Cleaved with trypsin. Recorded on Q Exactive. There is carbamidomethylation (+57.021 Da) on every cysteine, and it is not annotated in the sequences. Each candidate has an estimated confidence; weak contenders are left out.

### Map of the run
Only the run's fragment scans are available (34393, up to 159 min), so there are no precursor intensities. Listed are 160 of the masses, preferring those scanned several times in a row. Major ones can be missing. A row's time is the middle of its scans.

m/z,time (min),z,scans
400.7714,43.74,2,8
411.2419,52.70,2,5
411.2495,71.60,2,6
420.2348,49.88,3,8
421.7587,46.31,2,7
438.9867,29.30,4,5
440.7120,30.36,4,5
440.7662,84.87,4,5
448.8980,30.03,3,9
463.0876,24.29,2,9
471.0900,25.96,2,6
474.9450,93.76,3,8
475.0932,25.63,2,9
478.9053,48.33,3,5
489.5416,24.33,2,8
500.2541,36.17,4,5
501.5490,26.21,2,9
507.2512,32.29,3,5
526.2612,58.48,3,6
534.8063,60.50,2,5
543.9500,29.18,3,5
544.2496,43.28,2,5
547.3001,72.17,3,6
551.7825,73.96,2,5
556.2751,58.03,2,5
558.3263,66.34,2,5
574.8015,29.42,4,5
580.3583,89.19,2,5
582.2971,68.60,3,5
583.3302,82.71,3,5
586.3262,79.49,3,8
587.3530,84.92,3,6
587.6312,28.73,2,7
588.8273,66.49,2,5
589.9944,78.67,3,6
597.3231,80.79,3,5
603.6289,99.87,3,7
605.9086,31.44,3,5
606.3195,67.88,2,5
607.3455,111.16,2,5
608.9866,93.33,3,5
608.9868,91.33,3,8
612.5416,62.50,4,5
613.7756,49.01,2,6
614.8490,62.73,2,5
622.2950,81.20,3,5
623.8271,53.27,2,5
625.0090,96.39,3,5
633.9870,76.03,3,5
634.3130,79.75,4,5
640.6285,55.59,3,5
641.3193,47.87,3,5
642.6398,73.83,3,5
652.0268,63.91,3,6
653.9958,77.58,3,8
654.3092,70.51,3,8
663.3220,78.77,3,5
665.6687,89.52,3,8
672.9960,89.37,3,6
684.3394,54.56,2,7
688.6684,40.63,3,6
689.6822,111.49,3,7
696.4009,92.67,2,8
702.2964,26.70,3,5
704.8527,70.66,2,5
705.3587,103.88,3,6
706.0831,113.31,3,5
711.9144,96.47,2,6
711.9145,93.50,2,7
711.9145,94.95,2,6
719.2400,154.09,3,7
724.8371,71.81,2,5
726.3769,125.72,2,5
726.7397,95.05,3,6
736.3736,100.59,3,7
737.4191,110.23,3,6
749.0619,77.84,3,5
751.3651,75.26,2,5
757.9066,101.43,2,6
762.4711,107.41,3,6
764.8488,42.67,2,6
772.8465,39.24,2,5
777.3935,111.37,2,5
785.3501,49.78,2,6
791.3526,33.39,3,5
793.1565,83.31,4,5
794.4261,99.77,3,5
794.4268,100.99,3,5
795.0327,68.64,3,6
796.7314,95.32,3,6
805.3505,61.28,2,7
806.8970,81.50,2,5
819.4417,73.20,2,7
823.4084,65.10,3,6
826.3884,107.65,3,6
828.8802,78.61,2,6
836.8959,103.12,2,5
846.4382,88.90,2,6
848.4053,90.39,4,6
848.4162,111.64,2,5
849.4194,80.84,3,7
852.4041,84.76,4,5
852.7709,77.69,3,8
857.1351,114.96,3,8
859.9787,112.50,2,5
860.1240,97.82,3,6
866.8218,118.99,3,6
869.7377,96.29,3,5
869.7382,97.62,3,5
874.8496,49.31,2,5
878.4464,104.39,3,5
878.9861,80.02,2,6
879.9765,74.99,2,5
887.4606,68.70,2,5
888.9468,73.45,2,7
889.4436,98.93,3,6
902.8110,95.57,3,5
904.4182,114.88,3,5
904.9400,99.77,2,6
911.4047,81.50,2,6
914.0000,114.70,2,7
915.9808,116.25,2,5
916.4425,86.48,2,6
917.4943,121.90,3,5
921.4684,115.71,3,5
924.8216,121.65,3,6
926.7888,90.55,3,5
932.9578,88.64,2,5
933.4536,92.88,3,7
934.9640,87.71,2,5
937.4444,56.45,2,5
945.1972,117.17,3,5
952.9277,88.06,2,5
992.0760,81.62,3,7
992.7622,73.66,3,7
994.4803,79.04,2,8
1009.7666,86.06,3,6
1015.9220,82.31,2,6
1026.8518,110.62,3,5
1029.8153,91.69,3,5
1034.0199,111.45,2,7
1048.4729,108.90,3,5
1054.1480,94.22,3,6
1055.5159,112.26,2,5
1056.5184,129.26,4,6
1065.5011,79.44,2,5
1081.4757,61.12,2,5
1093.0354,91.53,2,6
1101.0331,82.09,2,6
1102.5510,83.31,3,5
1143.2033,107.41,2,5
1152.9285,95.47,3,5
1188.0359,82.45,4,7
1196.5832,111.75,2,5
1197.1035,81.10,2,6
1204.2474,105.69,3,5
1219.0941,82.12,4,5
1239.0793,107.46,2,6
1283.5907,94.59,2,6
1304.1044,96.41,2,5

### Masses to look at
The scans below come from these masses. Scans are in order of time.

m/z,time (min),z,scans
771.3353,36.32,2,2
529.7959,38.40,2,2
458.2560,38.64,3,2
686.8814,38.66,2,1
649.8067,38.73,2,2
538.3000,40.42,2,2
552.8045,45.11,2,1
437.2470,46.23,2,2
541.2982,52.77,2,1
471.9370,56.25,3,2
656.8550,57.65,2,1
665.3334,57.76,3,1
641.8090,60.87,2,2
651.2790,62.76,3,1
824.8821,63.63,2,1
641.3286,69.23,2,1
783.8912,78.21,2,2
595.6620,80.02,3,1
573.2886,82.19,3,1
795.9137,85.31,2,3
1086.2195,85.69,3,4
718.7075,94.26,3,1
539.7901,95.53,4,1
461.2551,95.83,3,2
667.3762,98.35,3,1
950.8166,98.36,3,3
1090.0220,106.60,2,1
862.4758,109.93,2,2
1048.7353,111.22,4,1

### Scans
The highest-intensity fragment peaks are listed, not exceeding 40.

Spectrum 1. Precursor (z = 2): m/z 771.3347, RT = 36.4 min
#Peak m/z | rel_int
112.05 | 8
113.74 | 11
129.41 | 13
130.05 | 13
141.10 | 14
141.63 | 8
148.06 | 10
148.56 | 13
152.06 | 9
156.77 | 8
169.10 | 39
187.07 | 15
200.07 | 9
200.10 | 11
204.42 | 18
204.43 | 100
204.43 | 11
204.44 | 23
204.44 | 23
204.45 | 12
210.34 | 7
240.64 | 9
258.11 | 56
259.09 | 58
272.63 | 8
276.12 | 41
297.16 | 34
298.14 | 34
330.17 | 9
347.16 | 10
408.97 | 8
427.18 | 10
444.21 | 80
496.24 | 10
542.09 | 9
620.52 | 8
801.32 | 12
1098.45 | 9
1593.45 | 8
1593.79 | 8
Assignments: {"y1-H2O+": 130.05, "y1+": 148.06, "b2+": 187.07, "b3+": 258.11, "y2-NH3+": 259.09, "y2+": 276.12, "internal-PAQ": 297.16, "internal-PAE": 298.14, "y3+": 347.16, "y4-NH3+": 427.18, "y4+": 444.21, "internal-PTPAE": 496.24, "b8+": 801.32, "b11+": 1098.45}
Proposed peptide: GEASEEPTPAEPAQE (99%)

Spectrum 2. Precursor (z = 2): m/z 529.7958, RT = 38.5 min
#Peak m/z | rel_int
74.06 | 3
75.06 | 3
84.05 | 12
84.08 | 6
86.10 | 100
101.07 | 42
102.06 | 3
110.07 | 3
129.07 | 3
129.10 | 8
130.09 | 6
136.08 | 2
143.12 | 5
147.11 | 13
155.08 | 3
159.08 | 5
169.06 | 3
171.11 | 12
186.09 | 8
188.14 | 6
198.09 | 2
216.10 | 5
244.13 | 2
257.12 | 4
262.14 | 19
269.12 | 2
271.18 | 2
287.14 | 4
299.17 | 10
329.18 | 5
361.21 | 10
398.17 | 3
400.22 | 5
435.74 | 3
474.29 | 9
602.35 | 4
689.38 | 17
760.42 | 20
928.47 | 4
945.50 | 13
Assignments: {"imm. Q-NH3": 84.05, "imm. K-NH3": 84.08, "imm. L/I": 86.10, "imm. Q": 101.07, "y1-H2O+": 129.10, "y1-NH3+": 130.09, "a2+": 143.12, "y1+": 147.11, "internal-AS": 159.08, "b2+": 171.11, "internal-GQ": 186.09, "internal-SQ-H2O": 198.09, "internal-SQ": 216.10, "y2-H2O+": 244.13, "internal-GQA": 257.12, "y2+": 262.14, "internal-QAS-H2O": 269.12, "a3+": 271.18, "internal-QAS": 287.14, "b3+": 299.17, "internal-SQL": 329.18, "y3+": 361.21, "internal-ASQL": 400.22, "y8-H2O++": 435.74, "y4+": 474.29, "y5+": 602.35, "y6+": 689.38, "y7+": 760.42, "y9-NH3+": 928.47, "y9+": 945.50}
Proposed peptide: LGQASQLVDK (99%)

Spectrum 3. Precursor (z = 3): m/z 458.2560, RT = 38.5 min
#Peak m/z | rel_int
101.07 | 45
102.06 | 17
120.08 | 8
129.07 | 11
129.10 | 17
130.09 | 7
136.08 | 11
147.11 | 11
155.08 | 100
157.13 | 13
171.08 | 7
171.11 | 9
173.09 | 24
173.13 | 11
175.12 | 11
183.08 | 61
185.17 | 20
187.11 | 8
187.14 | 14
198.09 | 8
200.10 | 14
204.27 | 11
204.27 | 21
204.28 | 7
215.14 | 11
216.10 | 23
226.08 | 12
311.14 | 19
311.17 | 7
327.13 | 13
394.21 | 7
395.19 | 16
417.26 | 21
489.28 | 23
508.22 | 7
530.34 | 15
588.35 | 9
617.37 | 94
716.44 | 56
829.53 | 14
Assignments: {"imm. Q": 101.07, "a1+": 102.06, "y1-H2O+": 129.10, "y1-NH3+": 130.09, "y1+": 147.11, "a2+": 173.09, "b2-H2O+": 183.08, "internal-VS": 187.11, "internal-TL-CO": 187.14, "internal-NT-H2O": 198.09, "internal-AQ": 200.10, "internal-TL": 215.14, "internal-NT": 216.10, "b3-H2O+": 311.14, "y3+": 417.26, "y4+": 530.34, "y5+": 617.37, "y6+": 716.44, "y7+": 829.53}
Proposed peptide: EAQNTLVSINRK (99%)

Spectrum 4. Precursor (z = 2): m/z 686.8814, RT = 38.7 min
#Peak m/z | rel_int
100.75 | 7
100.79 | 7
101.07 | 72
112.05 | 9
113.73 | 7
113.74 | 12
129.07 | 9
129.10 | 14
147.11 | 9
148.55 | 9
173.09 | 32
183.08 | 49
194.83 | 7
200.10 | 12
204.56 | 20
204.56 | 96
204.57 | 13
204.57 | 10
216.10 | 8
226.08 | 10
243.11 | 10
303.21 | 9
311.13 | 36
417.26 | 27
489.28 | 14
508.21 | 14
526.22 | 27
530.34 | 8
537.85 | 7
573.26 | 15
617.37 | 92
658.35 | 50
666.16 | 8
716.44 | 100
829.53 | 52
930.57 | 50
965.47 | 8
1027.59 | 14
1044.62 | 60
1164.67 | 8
Same neutral mass as scan 3, in a different charge state and at about the same time. Recurring here: scan 3's y1+, y3+, y4+, y5+, y6+ and y7+.
Assignments: {"imm. Q": 101.07, "y1-H2O+": 129.10, "y1+": 147.11, "a2+": 173.09, "b2-H2O+": 183.08, "internal-AQ": 200.10, "internal-NT": 216.10, "internal-QN": 243.11, "y2+": 303.21, "b3-H2O+": 311.13, "y3+": 417.26, "b5-H2O+": 526.22, "y4+": 530.34, "y5+": 617.37, "y6+": 716.44, "y7+": 829.53, "y8+": 930.57, "y9-NH3+": 1027.59, "y9+": 1044.62}
Proposed peptide: EAQNTLVSINRK (99%)

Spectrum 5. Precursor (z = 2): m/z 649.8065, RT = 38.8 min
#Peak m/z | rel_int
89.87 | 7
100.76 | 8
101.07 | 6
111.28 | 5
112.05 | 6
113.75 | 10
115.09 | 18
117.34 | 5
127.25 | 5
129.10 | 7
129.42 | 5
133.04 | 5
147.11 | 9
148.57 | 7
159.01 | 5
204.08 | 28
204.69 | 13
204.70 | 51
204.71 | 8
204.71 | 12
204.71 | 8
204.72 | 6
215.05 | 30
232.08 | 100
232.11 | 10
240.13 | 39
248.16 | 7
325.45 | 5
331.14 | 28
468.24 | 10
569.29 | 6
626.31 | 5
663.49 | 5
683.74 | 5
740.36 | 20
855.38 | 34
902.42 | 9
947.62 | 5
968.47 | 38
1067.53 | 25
Assignments: {"y1-H2O+": 129.10, "imm. C(cam)": 133.04, "y1+": 147.11, "a2+": 204.08, "b2+": 232.08, "y2+": 248.16, "b3+": 331.14, "y4+": 468.24, "y5+": 569.29, "y6+": 626.31, "y7+": 740.36, "y8+": 855.38, "y9+": 968.47, "y10+": 1067.53}
Proposed peptide: ACVIDNGTGYTK (99%)

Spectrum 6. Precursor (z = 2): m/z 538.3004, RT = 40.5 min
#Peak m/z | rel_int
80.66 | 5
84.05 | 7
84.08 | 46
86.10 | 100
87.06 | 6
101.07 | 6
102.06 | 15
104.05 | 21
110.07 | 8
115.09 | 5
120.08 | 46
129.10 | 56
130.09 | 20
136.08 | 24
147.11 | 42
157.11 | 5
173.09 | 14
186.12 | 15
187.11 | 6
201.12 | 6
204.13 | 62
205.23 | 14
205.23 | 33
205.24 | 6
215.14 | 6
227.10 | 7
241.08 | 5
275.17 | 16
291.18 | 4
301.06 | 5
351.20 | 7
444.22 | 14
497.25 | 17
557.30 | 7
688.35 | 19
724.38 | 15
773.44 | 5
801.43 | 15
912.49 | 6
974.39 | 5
Assignments: {"imm. K-NH3": 84.08, "imm. L/I": 86.10, "imm. M": 104.05, "y1-H2O+": 129.10, "y1-NH3+": 130.09, "y1+": 147.11, "internal-AT": 173.09, "y2-H2O+": 186.12, "y2-NH3+": 187.11, "y2+": 204.13, "y3+": 275.17, "b4+": 444.22, "b5+": 557.30, "b6+": 688.35, "a7+": 773.44, "b7+": 801.43}
Proposed peptide: RATDIMLAGK (99%)

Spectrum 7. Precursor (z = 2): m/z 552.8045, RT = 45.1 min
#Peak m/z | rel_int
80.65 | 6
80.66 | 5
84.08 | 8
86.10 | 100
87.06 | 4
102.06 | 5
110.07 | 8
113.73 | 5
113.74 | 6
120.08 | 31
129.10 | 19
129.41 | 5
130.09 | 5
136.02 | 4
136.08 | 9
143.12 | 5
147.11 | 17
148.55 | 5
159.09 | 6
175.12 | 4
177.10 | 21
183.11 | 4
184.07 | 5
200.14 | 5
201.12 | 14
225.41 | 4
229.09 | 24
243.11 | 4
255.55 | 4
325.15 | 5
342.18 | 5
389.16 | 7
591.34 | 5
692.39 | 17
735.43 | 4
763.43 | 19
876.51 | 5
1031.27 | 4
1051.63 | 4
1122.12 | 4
Assignments: {"imm. L/I": 86.10, "a1+": 87.06, "y1+": 175.12, "b2+": 229.09, "b3-NH3+": 325.15, "b3+": 342.18, "y5+": 591.34, "y6+": 692.39, "y7+": 763.43, "y8+": 876.51}
Proposed peptide: NNLATTITTR (90%)

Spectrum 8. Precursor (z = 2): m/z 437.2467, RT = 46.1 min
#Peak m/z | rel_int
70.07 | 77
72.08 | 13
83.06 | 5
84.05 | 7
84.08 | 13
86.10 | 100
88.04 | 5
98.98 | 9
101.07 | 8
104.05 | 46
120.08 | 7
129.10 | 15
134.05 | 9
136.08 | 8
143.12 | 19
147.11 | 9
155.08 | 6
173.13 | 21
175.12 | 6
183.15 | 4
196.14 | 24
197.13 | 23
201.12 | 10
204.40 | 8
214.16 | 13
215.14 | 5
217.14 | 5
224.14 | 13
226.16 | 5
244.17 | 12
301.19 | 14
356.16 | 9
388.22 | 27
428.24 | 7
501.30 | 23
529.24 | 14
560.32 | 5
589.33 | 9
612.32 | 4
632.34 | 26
Assignments: {"imm. P": 70.07, "imm. Q-NH3": 84.05, "imm. K-NH3": 84.08, "imm. L/I": 86.10, "a1+": 101.07, "imm. M": 104.05, "y1-H2O+": 129.10, "y1+": 147.11, "internal-GP": 155.08, "internal-LS-CO": 173.13, "internal-LS": 201.12, "a2+": 214.16, "b2-H2O+": 224.14, "y2-H2O+": 226.16, "y2+": 244.17, "y3+": 301.19, "b3-NH3+": 356.16, "y4+": 388.22, "precursor-H2O++": 428.24, "y5+": 501.30, "b6-H2O+": 612.32, "y6+": 632.34}
Proposed peptide: QLMLSGPK (99%)

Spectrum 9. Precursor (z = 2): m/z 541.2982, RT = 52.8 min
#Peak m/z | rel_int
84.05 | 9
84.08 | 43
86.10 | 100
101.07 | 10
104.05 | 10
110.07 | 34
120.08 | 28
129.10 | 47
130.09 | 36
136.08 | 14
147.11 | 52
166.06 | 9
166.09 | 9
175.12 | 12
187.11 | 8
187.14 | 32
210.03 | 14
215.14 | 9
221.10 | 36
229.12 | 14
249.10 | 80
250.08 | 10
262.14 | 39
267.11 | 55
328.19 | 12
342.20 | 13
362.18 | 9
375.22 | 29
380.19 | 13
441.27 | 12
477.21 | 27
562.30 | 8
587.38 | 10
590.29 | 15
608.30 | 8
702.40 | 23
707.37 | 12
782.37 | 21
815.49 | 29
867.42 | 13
Assignments: {"imm. E-H2O": 84.05, "imm. K-NH3": 84.08, "imm. L/I": 86.10, "imm. H": 110.07, "y1-H2O+": 129.10, "y1-NH3+": 130.09, "y1+": 147.11, "internal-ID": 229.12, "b2-H2O+": 249.10, "y2+": 262.14, "b2+": 267.11, "internal-DLV": 328.19, "internal-IDL": 342.20, "b3-H2O+": 362.18, "y3+": 375.22, "b3+": 380.19, "internal-IDLV": 441.27, "b4-H2O+": 477.21, "y5+": 587.38, "b5-H2O+": 590.29, "b5+": 608.30, "y6+": 702.40, "b6+": 707.37, "y7+": 815.49}
Proposed peptide: EHIDLVLDK (99%)

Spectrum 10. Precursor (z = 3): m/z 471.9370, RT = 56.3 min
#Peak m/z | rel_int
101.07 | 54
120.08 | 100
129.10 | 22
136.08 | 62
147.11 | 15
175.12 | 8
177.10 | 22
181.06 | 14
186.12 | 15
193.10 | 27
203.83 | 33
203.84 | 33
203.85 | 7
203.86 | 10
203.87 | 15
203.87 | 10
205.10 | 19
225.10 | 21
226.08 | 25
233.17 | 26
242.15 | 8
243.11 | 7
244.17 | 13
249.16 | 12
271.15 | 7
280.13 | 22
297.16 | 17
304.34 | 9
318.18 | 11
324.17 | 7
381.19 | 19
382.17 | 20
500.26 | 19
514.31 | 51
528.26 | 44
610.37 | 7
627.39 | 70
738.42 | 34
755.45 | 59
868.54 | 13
Assignments: {"a1+": 101.07, "imm. F": 120.08, "y1-H2O+": 129.10, "y1+": 147.11, "internal-GF-CO": 177.10, "internal-GF": 205.10, "b2-H2O+": 225.10, "b2-NH3+": 226.08, "internal-IQ": 242.15, "b2+": 243.11, "y2+": 244.17, "internal-NR": 271.15, "internal-GFI": 318.18, "b3-H2O+": 324.17, "b4-H2O+": 381.19, "b4-NH3+": 382.17, "y4+": 514.31, "b5-H2O+": 528.26, "y5-NH3+": 610.37, "y5+": 627.39, "y6-NH3+": 738.42, "y6+": 755.45, "y7+": 868.54}
Proposed peptide: QNVGFIQLNRPK (99%)

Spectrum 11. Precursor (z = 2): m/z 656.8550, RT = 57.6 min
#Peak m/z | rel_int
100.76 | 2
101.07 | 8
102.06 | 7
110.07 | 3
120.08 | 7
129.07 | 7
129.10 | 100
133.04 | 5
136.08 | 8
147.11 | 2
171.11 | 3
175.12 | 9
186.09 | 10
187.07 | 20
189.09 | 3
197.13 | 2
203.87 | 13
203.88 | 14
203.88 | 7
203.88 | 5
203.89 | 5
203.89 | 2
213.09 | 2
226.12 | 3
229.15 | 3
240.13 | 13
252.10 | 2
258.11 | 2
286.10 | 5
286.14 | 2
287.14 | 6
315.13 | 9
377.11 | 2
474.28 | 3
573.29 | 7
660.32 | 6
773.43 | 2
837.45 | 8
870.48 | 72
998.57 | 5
Assignments: {"a2+": 101.07, "imm. E": 102.06, "b2+": 129.07, "y1+": 175.12, "b3+": 186.09, "internal-AGE": 258.11, "a4+": 287.14, "b4+": 315.13, "y3+": 474.28, "y6+": 773.43, "y7+": 870.48, "y8+": 998.57}
Proposed peptide: GAGEKPGLEIWR (99%)

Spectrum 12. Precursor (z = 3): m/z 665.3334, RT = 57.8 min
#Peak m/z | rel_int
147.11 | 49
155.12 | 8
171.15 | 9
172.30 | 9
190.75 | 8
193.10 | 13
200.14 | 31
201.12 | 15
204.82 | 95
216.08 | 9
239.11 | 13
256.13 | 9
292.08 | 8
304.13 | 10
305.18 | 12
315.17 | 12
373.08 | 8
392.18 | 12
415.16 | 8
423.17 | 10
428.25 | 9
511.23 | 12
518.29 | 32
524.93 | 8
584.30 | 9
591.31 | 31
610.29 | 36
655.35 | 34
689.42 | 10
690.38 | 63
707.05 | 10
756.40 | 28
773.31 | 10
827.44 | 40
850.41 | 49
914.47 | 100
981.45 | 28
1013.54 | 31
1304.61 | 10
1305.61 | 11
Assignments: {"y1+": 147.11, "b2+": 200.14, "y2-NH3+": 201.12, "internal-TH": 239.11, "internal-CM": 292.08, "y3+": 305.18, "b3+": 315.17, "internal-DIY": 392.18, "internal-YVC": 423.17, "b4+": 428.25, "y5+": 518.29, "b5+": 591.31, "y6+": 655.35, "b6+": 690.38, "y7+": 756.40, "y8+": 827.44, "b7+": 850.41, "y9+": 914.47, "b8+": 981.45, "y10+": 1013.54, "y12+": 1304.61, "y12+ isotope": 1305.61}
Proposed peptide: KADIYVCMVSATHNVSAK (99%)

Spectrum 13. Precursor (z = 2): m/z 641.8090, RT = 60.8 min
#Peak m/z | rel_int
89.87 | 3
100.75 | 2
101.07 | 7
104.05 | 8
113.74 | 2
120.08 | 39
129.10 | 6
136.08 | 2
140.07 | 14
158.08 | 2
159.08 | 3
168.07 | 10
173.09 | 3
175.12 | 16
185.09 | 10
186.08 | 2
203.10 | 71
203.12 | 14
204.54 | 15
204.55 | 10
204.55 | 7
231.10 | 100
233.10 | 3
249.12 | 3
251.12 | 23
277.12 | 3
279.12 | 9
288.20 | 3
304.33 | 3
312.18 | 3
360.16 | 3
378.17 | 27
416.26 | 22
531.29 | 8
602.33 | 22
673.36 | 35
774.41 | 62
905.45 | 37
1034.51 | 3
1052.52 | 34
Assignments: {"imm. Q": 101.07, "imm. M": 104.05, "imm. F": 120.08, "internal-TA": 173.09, "y1+": 175.12, "a2+": 203.10, "b2+": 231.10, "internal-MT": 233.10, "internal-EF-CO": 249.12, "internal-FM-CO": 251.12, "internal-EF": 277.12, "internal-FM": 279.12, "y2+": 288.20, "b3-H2O+": 360.16, "b3+": 378.17, "y3+": 416.26, "y4+": 531.29, "y5+": 602.33, "y6+": 673.36, "y7+": 774.41, "y8+": 905.45, "y9-H2O+": 1034.51, "y9+": 1052.52}
Proposed peptide: TEFMTAADQLR (75%)

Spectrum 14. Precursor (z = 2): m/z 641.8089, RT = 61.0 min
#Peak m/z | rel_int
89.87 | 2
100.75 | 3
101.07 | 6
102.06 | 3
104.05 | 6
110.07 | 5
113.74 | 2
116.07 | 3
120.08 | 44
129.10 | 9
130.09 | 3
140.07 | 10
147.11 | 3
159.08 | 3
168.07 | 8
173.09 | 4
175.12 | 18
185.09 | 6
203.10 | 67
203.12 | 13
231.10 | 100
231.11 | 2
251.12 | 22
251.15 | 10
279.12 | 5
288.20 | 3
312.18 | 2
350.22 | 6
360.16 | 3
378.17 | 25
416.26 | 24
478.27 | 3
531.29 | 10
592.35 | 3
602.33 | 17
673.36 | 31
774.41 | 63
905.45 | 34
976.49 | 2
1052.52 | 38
Assignments: {"imm. Q": 101.07, "imm. E": 102.06, "imm. M": 104.05, "imm. F": 120.08, "internal-TA": 173.09, "y1+": 175.12, "a2+": 203.10, "b2+": 231.10, "internal-FM-CO": 251.12, "internal-FM": 279.12, "y2+": 288.20, "b3-H2O+": 360.16, "b3+": 378.17, "y3+": 416.26, "y4+": 531.29, "y5+": 602.33, "y6+": 673.36, "y7+": 774.41, "y8+": 905.45, "y9+": 1052.52}
Proposed peptide: TEFMTAADQLR (75%)

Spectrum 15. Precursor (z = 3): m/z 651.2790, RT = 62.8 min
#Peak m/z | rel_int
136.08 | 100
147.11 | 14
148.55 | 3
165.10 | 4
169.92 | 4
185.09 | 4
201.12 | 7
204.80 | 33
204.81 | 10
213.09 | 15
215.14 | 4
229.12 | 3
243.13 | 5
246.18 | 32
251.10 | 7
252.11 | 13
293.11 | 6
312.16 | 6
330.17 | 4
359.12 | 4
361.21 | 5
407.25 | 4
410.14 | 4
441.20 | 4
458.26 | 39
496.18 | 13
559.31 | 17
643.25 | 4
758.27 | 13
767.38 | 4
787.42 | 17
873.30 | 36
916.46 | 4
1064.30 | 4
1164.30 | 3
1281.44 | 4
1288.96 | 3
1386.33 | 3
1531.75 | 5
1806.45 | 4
Assignments: {"imm. Y": 136.08, "y1+": 147.11, "internal-PD-CO": 185.09, "internal-DI-CO": 201.12, "internal-PD": 213.09, "internal-IT": 215.14, "internal-DI": 229.12, "y2+": 246.18, "b2+": 252.11, "internal-YE": 293.11, "internal-PDV": 312.16, "internal-DIT": 330.17, "internal-NDE": 359.12, "y3+": 361.21, "y4+": 458.26, "b4+": 496.18, "y5+": 559.31, "b5+": 643.25, "b6+": 758.27, "y7+": 787.42, "b7+": 873.30, "y8+": 916.46}
Proposed peptide: HNDEFDDYEDITPDVK (99%)

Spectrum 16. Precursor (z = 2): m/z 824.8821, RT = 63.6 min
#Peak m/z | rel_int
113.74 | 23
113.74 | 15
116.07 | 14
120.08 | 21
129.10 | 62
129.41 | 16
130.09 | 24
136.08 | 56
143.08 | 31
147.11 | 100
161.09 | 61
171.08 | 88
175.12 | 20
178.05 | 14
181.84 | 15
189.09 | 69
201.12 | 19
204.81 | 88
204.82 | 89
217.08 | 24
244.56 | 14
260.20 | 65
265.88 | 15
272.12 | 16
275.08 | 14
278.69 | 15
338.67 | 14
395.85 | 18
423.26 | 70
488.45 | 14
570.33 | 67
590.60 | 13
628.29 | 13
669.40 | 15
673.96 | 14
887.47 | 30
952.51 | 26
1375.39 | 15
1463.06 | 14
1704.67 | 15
Assignments: {"imm. F": 120.08, "y1-H2O+": 129.10, "y1-NH3+": 130.09, "imm. Y": 136.08, "y1+": 147.11, "a2+": 161.09, "b2-H2O+": 171.08, "b2+": 189.09, "internal-TD": 217.08, "y2+": 260.20, "b3-H2O+": 272.12, "y3+": 423.26, "y4+": 570.33, "y5+": 669.40, "y7+": 887.47, "y8-CH4SO+": 952.51}
Proposed peptide: TSTDNNEAM(+15.99)VFYLK (99%)

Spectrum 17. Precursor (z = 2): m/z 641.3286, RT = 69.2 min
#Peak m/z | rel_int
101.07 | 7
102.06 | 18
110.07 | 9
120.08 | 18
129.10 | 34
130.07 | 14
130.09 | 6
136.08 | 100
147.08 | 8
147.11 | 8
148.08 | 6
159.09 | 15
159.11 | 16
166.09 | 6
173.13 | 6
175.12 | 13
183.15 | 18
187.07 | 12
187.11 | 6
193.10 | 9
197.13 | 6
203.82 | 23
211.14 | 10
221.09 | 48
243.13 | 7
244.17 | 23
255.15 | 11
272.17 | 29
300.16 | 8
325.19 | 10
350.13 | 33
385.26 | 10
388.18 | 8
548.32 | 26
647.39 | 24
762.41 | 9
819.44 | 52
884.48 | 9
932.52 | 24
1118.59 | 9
Assignments: {"imm. E": 102.06, "imm. Y": 136.08, "y1+": 175.12, "internal-IP-CO": 183.15, "internal-GE": 187.07, "a2+": 193.10, "internal-IP": 211.14, "b2+": 221.09, "internal-EL": 243.13, "y2-NH3+": 255.15, "y2+": 272.17, "internal-GEL": 300.16, "b3+": 350.13, "y3+": 385.26, "y4+": 548.32, "y5+": 647.39, "y6+": 762.41, "y7+": 819.44, "y8+": 932.52, "y10+": 1118.59}
Proposed peptide: YGELGDVYIPR (99%)

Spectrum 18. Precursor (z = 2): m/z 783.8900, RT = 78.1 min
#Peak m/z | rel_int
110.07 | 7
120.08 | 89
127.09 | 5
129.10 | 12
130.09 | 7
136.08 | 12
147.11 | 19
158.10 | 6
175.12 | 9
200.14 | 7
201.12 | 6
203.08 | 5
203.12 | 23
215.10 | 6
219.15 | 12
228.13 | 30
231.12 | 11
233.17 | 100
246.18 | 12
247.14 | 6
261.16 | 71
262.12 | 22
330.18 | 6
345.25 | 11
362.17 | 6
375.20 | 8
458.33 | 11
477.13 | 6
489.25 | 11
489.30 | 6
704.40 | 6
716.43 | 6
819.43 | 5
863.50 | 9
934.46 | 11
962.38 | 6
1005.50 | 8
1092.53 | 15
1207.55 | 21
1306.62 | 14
Assignments: {"imm. F": 120.08, "y1-H2O+": 129.10, "y1-NH3+": 130.09, "y1+": 147.11, "internal-VD": 215.10, "internal-FV-CO": 219.15, "a2+": 233.17, "y2+": 246.18, "internal-FV": 247.14, "b2+": 261.16, "y3+": 345.25, "internal-FVD": 362.17, "y4+": 458.33, "internal-DDMD": 477.13, "y6+": 704.40, "y7+": 819.43, "y8+": 934.46, "y9+": 1005.50, "y10+": 1092.53, "y11+": 1207.55, "y12+": 1306.62}
Proposed peptide: LFVDSADDMDIVVK (99%)

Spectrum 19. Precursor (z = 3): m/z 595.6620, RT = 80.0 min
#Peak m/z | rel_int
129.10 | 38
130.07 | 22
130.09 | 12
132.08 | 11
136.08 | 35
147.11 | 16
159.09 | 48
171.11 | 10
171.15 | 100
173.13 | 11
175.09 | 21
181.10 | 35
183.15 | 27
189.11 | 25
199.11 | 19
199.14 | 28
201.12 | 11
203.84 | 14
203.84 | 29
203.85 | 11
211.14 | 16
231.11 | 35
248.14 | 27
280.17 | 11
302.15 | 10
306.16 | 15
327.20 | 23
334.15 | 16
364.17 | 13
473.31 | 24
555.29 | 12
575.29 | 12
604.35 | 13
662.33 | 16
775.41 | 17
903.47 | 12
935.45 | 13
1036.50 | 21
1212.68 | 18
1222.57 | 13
Assignments: {"y1-H2O+": 129.10, "y1-NH3+": 130.09, "y1+": 147.11, "a2+": 248.14, "b5-H2O+": 555.29, "y5+": 575.29, "y6+": 662.33, "y7+": 775.41, "y8+": 903.47, "y11+": 1212.68}
Proposed peptide: QFPTVPIVQLSGSHFK (90%)

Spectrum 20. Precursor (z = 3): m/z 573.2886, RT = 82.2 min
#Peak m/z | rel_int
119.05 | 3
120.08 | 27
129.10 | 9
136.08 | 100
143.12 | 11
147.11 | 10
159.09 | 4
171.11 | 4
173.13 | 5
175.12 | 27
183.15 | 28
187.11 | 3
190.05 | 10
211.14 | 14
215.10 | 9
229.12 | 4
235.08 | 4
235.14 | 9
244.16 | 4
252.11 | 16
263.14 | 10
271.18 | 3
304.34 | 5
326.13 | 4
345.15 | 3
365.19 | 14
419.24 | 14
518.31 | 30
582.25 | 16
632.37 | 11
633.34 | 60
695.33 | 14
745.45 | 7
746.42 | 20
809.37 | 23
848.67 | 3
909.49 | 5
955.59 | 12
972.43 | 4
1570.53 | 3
Assignments: {"imm. Y": 136.08, "internal-GL-CO": 143.12, "internal-GL": 171.11, "y1+": 175.12, "internal-DV-CO": 187.11, "internal-DV": 215.10, "internal-LD": 229.12, "b2-NH3+": 235.08, "b2+": 252.11, "y2-NH3+": 271.18, "b3+": 365.19, "y3+": 419.24, "y4+": 518.31, "b5+": 582.25, "y5+": 633.34, "b6+": 695.33, "y6+": 746.42, "b7+": 809.37, "y7+": 909.49, "b8+": 972.43}
Proposed peptide: NHICGLNYLDVMIR (99%)

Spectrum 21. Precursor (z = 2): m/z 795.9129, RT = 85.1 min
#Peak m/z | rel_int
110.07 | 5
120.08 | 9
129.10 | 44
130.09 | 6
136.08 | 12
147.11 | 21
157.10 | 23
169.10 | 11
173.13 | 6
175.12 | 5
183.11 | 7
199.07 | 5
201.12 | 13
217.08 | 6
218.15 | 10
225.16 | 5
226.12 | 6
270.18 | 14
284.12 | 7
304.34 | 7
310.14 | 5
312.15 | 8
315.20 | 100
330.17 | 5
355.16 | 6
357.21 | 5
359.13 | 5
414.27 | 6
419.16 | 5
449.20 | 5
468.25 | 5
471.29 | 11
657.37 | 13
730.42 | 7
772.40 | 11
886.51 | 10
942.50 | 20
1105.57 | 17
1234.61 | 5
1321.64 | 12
Assignments: nothing assigned
Proposed peptide: unidentified

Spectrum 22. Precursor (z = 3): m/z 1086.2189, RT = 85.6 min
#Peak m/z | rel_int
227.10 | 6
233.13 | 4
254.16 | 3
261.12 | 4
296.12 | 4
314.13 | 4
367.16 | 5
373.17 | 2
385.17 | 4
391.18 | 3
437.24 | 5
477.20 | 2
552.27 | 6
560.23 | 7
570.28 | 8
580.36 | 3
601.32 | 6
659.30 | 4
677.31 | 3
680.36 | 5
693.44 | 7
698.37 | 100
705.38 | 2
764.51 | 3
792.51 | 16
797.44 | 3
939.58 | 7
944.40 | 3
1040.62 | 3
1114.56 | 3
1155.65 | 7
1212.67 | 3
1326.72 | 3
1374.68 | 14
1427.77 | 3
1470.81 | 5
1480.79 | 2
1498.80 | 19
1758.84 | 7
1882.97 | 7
Assignments: nothing assigned
Proposed peptide: unidentified

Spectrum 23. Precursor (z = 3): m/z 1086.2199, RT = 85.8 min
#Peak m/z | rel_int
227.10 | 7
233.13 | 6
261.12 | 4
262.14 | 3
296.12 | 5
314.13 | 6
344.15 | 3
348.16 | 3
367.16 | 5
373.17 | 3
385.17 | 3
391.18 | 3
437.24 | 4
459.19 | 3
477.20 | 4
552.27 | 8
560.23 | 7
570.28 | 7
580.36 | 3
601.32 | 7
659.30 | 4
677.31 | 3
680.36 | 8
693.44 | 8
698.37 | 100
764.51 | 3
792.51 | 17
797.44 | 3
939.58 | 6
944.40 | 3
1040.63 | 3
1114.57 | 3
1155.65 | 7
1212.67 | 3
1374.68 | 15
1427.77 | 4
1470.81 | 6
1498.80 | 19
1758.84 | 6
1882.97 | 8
Assignments: nothing assigned
Proposed peptide: none found

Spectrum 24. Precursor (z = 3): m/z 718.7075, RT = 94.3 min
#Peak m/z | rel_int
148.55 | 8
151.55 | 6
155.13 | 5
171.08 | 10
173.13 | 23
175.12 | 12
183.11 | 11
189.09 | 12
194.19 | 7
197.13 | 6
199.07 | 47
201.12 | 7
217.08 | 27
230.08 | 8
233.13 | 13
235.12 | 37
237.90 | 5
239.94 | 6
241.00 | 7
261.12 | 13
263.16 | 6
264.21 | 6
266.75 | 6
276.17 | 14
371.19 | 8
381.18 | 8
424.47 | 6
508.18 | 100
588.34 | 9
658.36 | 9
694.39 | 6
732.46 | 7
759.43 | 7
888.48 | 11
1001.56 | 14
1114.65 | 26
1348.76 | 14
Assignments: {"y1+": 175.12, "a2+": 189.09, "b2-H2O+": 199.07, "b2+": 217.08, "y2+": 276.17, "internal-LQE": 371.19, "y6+": 759.43, "y7+": 888.48, "y8+": 1001.56, "y9+": 1114.65, "y11+": 1348.76}
Proposed peptide: ESLSEPYPHLLELLQETR (90%)

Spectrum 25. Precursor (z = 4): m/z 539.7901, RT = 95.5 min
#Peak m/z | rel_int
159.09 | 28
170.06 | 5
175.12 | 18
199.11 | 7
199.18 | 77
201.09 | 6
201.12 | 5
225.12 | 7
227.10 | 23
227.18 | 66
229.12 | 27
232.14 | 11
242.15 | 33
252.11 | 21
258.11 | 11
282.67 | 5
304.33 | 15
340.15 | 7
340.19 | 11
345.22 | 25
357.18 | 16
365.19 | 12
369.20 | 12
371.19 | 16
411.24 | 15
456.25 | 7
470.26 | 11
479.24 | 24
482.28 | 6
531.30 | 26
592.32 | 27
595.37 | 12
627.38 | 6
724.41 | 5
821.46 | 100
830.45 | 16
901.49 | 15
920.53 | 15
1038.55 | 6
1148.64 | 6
Assignments: {"imm. W": 159.09, "y1+": 175.12, "y3+": 345.22, "b3+": 365.19, "internal-AAEV": 371.19, "internal-NIVE": 456.25, "b4+": 479.24, "y4+": 531.30, "b5+": 592.32, "y7+": 830.45, "y8+": 901.49, "y9+": 1038.55}
Proposed peptide: LNHNIVEAINHAAEVWGIR (99%)

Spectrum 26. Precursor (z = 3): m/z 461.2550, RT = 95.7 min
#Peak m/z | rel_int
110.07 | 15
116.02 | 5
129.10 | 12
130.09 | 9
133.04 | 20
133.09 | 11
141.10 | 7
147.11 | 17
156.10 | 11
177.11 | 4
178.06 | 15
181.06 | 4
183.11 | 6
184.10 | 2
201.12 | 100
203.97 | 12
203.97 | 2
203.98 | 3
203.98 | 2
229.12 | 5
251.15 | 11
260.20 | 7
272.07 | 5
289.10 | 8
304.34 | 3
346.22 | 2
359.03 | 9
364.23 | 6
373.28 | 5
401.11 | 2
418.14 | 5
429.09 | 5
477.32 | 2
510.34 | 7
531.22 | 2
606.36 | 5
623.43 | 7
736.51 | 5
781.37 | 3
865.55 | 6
Assignments: {"imm. H": 110.07, "y1-H2O+": 129.10, "y1-NH3+": 130.09, "imm. C(cam)": 133.04, "y1+": 147.11, "a2+": 201.12, "b2+": 229.12, "internal-IH": 251.15, "y2+": 260.20, "internal-CQ": 289.10, "internal-IIH": 364.23, "y3+": 373.28, "internal-CQE": 418.14, "internal-IIHL": 477.32, "y4+": 510.34, "internal-ICQE": 531.22, "y5+": 623.43, "y6+": 736.51, "y7+": 865.55}
Proposed peptide: DICQEIIHLLK (99%)

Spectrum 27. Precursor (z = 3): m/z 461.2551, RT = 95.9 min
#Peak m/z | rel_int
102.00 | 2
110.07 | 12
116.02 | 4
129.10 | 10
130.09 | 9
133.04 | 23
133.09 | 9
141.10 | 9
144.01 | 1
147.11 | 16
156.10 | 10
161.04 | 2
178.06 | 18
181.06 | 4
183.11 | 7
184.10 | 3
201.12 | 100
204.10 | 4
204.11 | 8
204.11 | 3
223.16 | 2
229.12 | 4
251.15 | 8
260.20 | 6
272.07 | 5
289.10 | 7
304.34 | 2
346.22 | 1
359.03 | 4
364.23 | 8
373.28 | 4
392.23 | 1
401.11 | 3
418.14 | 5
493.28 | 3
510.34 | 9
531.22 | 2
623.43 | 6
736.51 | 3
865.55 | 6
Same precursor as scan 26 and at about the same time. The peaks in common include scan 26's b2+, y1+, y2+, y3+, y4+, y5+, y6+ and y7+.
Assignments: {"imm. H": 110.07, "y1-H2O+": 129.10, "y1-NH3+": 130.09, "imm. C(cam)": 133.04, "y1+": 147.11, "a2+": 201.12, "internal-IH-CO": 223.16, "b2+": 229.12, "internal-IH": 251.15, "y2+": 260.20, "internal-CQ": 289.10, "internal-IIH": 364.23, "y3+": 373.28, "internal-CQE": 418.14, "internal-EIIH": 493.28, "y4+": 510.34, "internal-ICQE": 531.22, "y5+": 623.43, "y6+": 736.51, "y7+": 865.55}
Proposed peptide: DICQEIIHLLK (99%)

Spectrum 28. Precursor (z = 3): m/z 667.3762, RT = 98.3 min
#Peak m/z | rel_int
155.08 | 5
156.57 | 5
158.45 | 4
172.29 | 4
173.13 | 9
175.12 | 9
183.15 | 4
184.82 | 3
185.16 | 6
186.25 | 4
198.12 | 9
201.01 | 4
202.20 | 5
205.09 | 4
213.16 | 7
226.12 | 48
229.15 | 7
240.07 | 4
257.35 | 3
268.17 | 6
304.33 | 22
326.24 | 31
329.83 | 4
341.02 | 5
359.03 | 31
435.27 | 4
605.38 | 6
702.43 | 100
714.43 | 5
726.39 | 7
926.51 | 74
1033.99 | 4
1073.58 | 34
Assignments: {"internal-PG": 155.08, "a2+": 173.13, "y1+": 175.12, "internal-PQ-CO": 198.12, "internal-PQ": 226.12, "internal-PGI": 268.17, "y3+": 435.27, "y5+": 605.38, "y6+": 702.43, "b6+": 714.43, "b8+": 926.51, "b9+": 1073.58}
Proposed peptide: SLIRPFPDFPQPGILFR (90%)

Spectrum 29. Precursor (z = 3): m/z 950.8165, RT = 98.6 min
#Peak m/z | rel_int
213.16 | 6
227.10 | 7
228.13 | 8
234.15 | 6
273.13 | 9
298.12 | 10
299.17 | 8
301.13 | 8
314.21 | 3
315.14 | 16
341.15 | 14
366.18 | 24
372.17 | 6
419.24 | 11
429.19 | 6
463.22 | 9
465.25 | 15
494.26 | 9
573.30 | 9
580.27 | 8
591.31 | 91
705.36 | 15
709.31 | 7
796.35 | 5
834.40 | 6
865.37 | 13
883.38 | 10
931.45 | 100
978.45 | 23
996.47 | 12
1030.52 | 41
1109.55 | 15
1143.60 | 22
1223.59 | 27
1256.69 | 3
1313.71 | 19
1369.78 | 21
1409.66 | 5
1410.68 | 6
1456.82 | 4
Assignments: nothing assigned
Proposed peptide: no reliable match

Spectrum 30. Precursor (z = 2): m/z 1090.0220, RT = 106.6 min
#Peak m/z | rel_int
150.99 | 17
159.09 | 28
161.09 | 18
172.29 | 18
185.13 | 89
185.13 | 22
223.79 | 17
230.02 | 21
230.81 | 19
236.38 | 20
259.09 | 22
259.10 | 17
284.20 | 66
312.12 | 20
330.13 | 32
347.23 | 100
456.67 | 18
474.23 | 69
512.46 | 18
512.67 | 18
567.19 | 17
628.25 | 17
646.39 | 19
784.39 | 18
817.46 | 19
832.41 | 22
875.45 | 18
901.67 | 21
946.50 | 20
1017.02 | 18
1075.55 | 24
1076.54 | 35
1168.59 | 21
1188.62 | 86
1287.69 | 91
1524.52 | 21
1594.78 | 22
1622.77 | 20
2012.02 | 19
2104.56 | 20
Assignments: {"imm. W": 159.09, "b2+": 259.09, "b3-H2O+": 312.12, "b3+": 330.13, "y3+": 347.23, "y5+": 646.39, "y7+": 817.46, "y8+": 946.50, "y9+": 1075.55, "y10+": 1188.62, "y11+": 1287.69}
Proposed peptide: EEAFDNWVIEEGNWLSLK (99%)

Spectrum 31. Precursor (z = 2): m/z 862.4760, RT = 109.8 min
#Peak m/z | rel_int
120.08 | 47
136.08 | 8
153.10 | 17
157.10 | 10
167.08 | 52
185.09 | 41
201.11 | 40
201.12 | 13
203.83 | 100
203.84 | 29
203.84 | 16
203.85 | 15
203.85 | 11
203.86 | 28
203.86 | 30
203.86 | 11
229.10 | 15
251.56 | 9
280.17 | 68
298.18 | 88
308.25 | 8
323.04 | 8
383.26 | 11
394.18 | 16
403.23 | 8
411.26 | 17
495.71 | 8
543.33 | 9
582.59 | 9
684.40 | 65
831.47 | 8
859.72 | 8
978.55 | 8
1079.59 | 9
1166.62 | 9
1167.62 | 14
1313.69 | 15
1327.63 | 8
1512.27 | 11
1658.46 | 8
Assignments: {"imm. F": 120.08, "a2+": 157.10, "b2-H2O+": 167.08, "b2+": 185.09, "y2-NH3+": 201.12, "b3-H2O+": 280.17, "b3+": 298.18, "a4+": 383.26, "y4+": 403.23, "b4+": 411.26, "y7+": 684.40, "y8+": 831.47, "y9+": 978.55, "y10+": 1079.59, "y11+": 1166.62, "y12+": 1313.69}
Proposed peptide: PSLIFSTFFPALQGAK (99%)

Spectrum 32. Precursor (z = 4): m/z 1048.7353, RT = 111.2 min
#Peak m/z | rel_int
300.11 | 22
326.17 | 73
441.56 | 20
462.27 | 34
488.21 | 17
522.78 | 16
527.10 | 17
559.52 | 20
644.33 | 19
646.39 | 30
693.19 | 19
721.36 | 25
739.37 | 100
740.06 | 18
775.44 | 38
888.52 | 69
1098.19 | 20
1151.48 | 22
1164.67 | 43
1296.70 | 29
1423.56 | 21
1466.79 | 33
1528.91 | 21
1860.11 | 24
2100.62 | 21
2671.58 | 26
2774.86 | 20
Assignments: {"b2-NH3+": 300.11, "y4+": 462.27, "internal-PGFEG": 488.21, "y6+": 646.39, "y7+": 775.44, "y8+": 888.52, "y10+": 1164.67, "y13+": 1466.79}
Proposed peptide: CRPGFEGAACDIAKPCEM(+15.99)PFN(+0.98)EGISSQYLIEALAMLK isolated at M+1 (30%); or CRP(+15.99)GFEGAACDIAKPCEMPFNEGISSQYLIEALAMLK isolated at M+2 (20%); or CRPGFEGAACDIAKPCEM(+15.99)PFNEGISSQYLIEALAMLK isolated at M+2 (10%)

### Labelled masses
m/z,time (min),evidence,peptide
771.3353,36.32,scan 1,GEASEEPTPAEPAQE
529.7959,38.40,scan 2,LGQASQLVDK
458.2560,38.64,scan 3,EAQNTLVSINRK
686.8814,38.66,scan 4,EAQNTLVSINRK
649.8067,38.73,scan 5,ACVIDNGTGYTK
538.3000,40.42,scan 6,RATDIMLAGK
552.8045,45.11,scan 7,NNLATTITTR
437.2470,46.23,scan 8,QLMLSGPK
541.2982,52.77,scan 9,EHIDLVLDK
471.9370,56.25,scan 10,QNVGFIQLNRPK
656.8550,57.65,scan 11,GAGEKPGLEIWR
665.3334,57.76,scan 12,KADIYVCMVSATHNVSAK
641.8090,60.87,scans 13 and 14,TEFMTAADQLR (uncertain)
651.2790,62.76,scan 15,HNDEFDDYEDITPDVK
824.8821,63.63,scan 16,TSTDNNEAM(+15.99)VFYLK
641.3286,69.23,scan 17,YGELGDVYIPR
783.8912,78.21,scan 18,LFVDSADDMDIVVK
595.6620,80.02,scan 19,QFPTVPIVQLSGSHFK
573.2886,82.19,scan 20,NHICGLNYLDVMIR
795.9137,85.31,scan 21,unknown
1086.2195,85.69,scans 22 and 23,unknown
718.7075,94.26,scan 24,ESLSEPYPHLLELLQETR
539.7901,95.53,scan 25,LNHNIVEAINHAAEVWGIR
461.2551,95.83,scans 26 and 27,DICQEIIHLLK
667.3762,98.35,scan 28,SLIRPFPDFPQPGILFR
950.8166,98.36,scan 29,unknown
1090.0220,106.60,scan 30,EEAFDNWVIEEGNWLSLK
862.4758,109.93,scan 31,PSLIFSTFFPALQGAK
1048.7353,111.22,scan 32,CRPGFEGAACDIAKPCEM(+15.99)PFN(+0.98)EGISSQYLIEALAMLK isolated at M+1 (only a guess)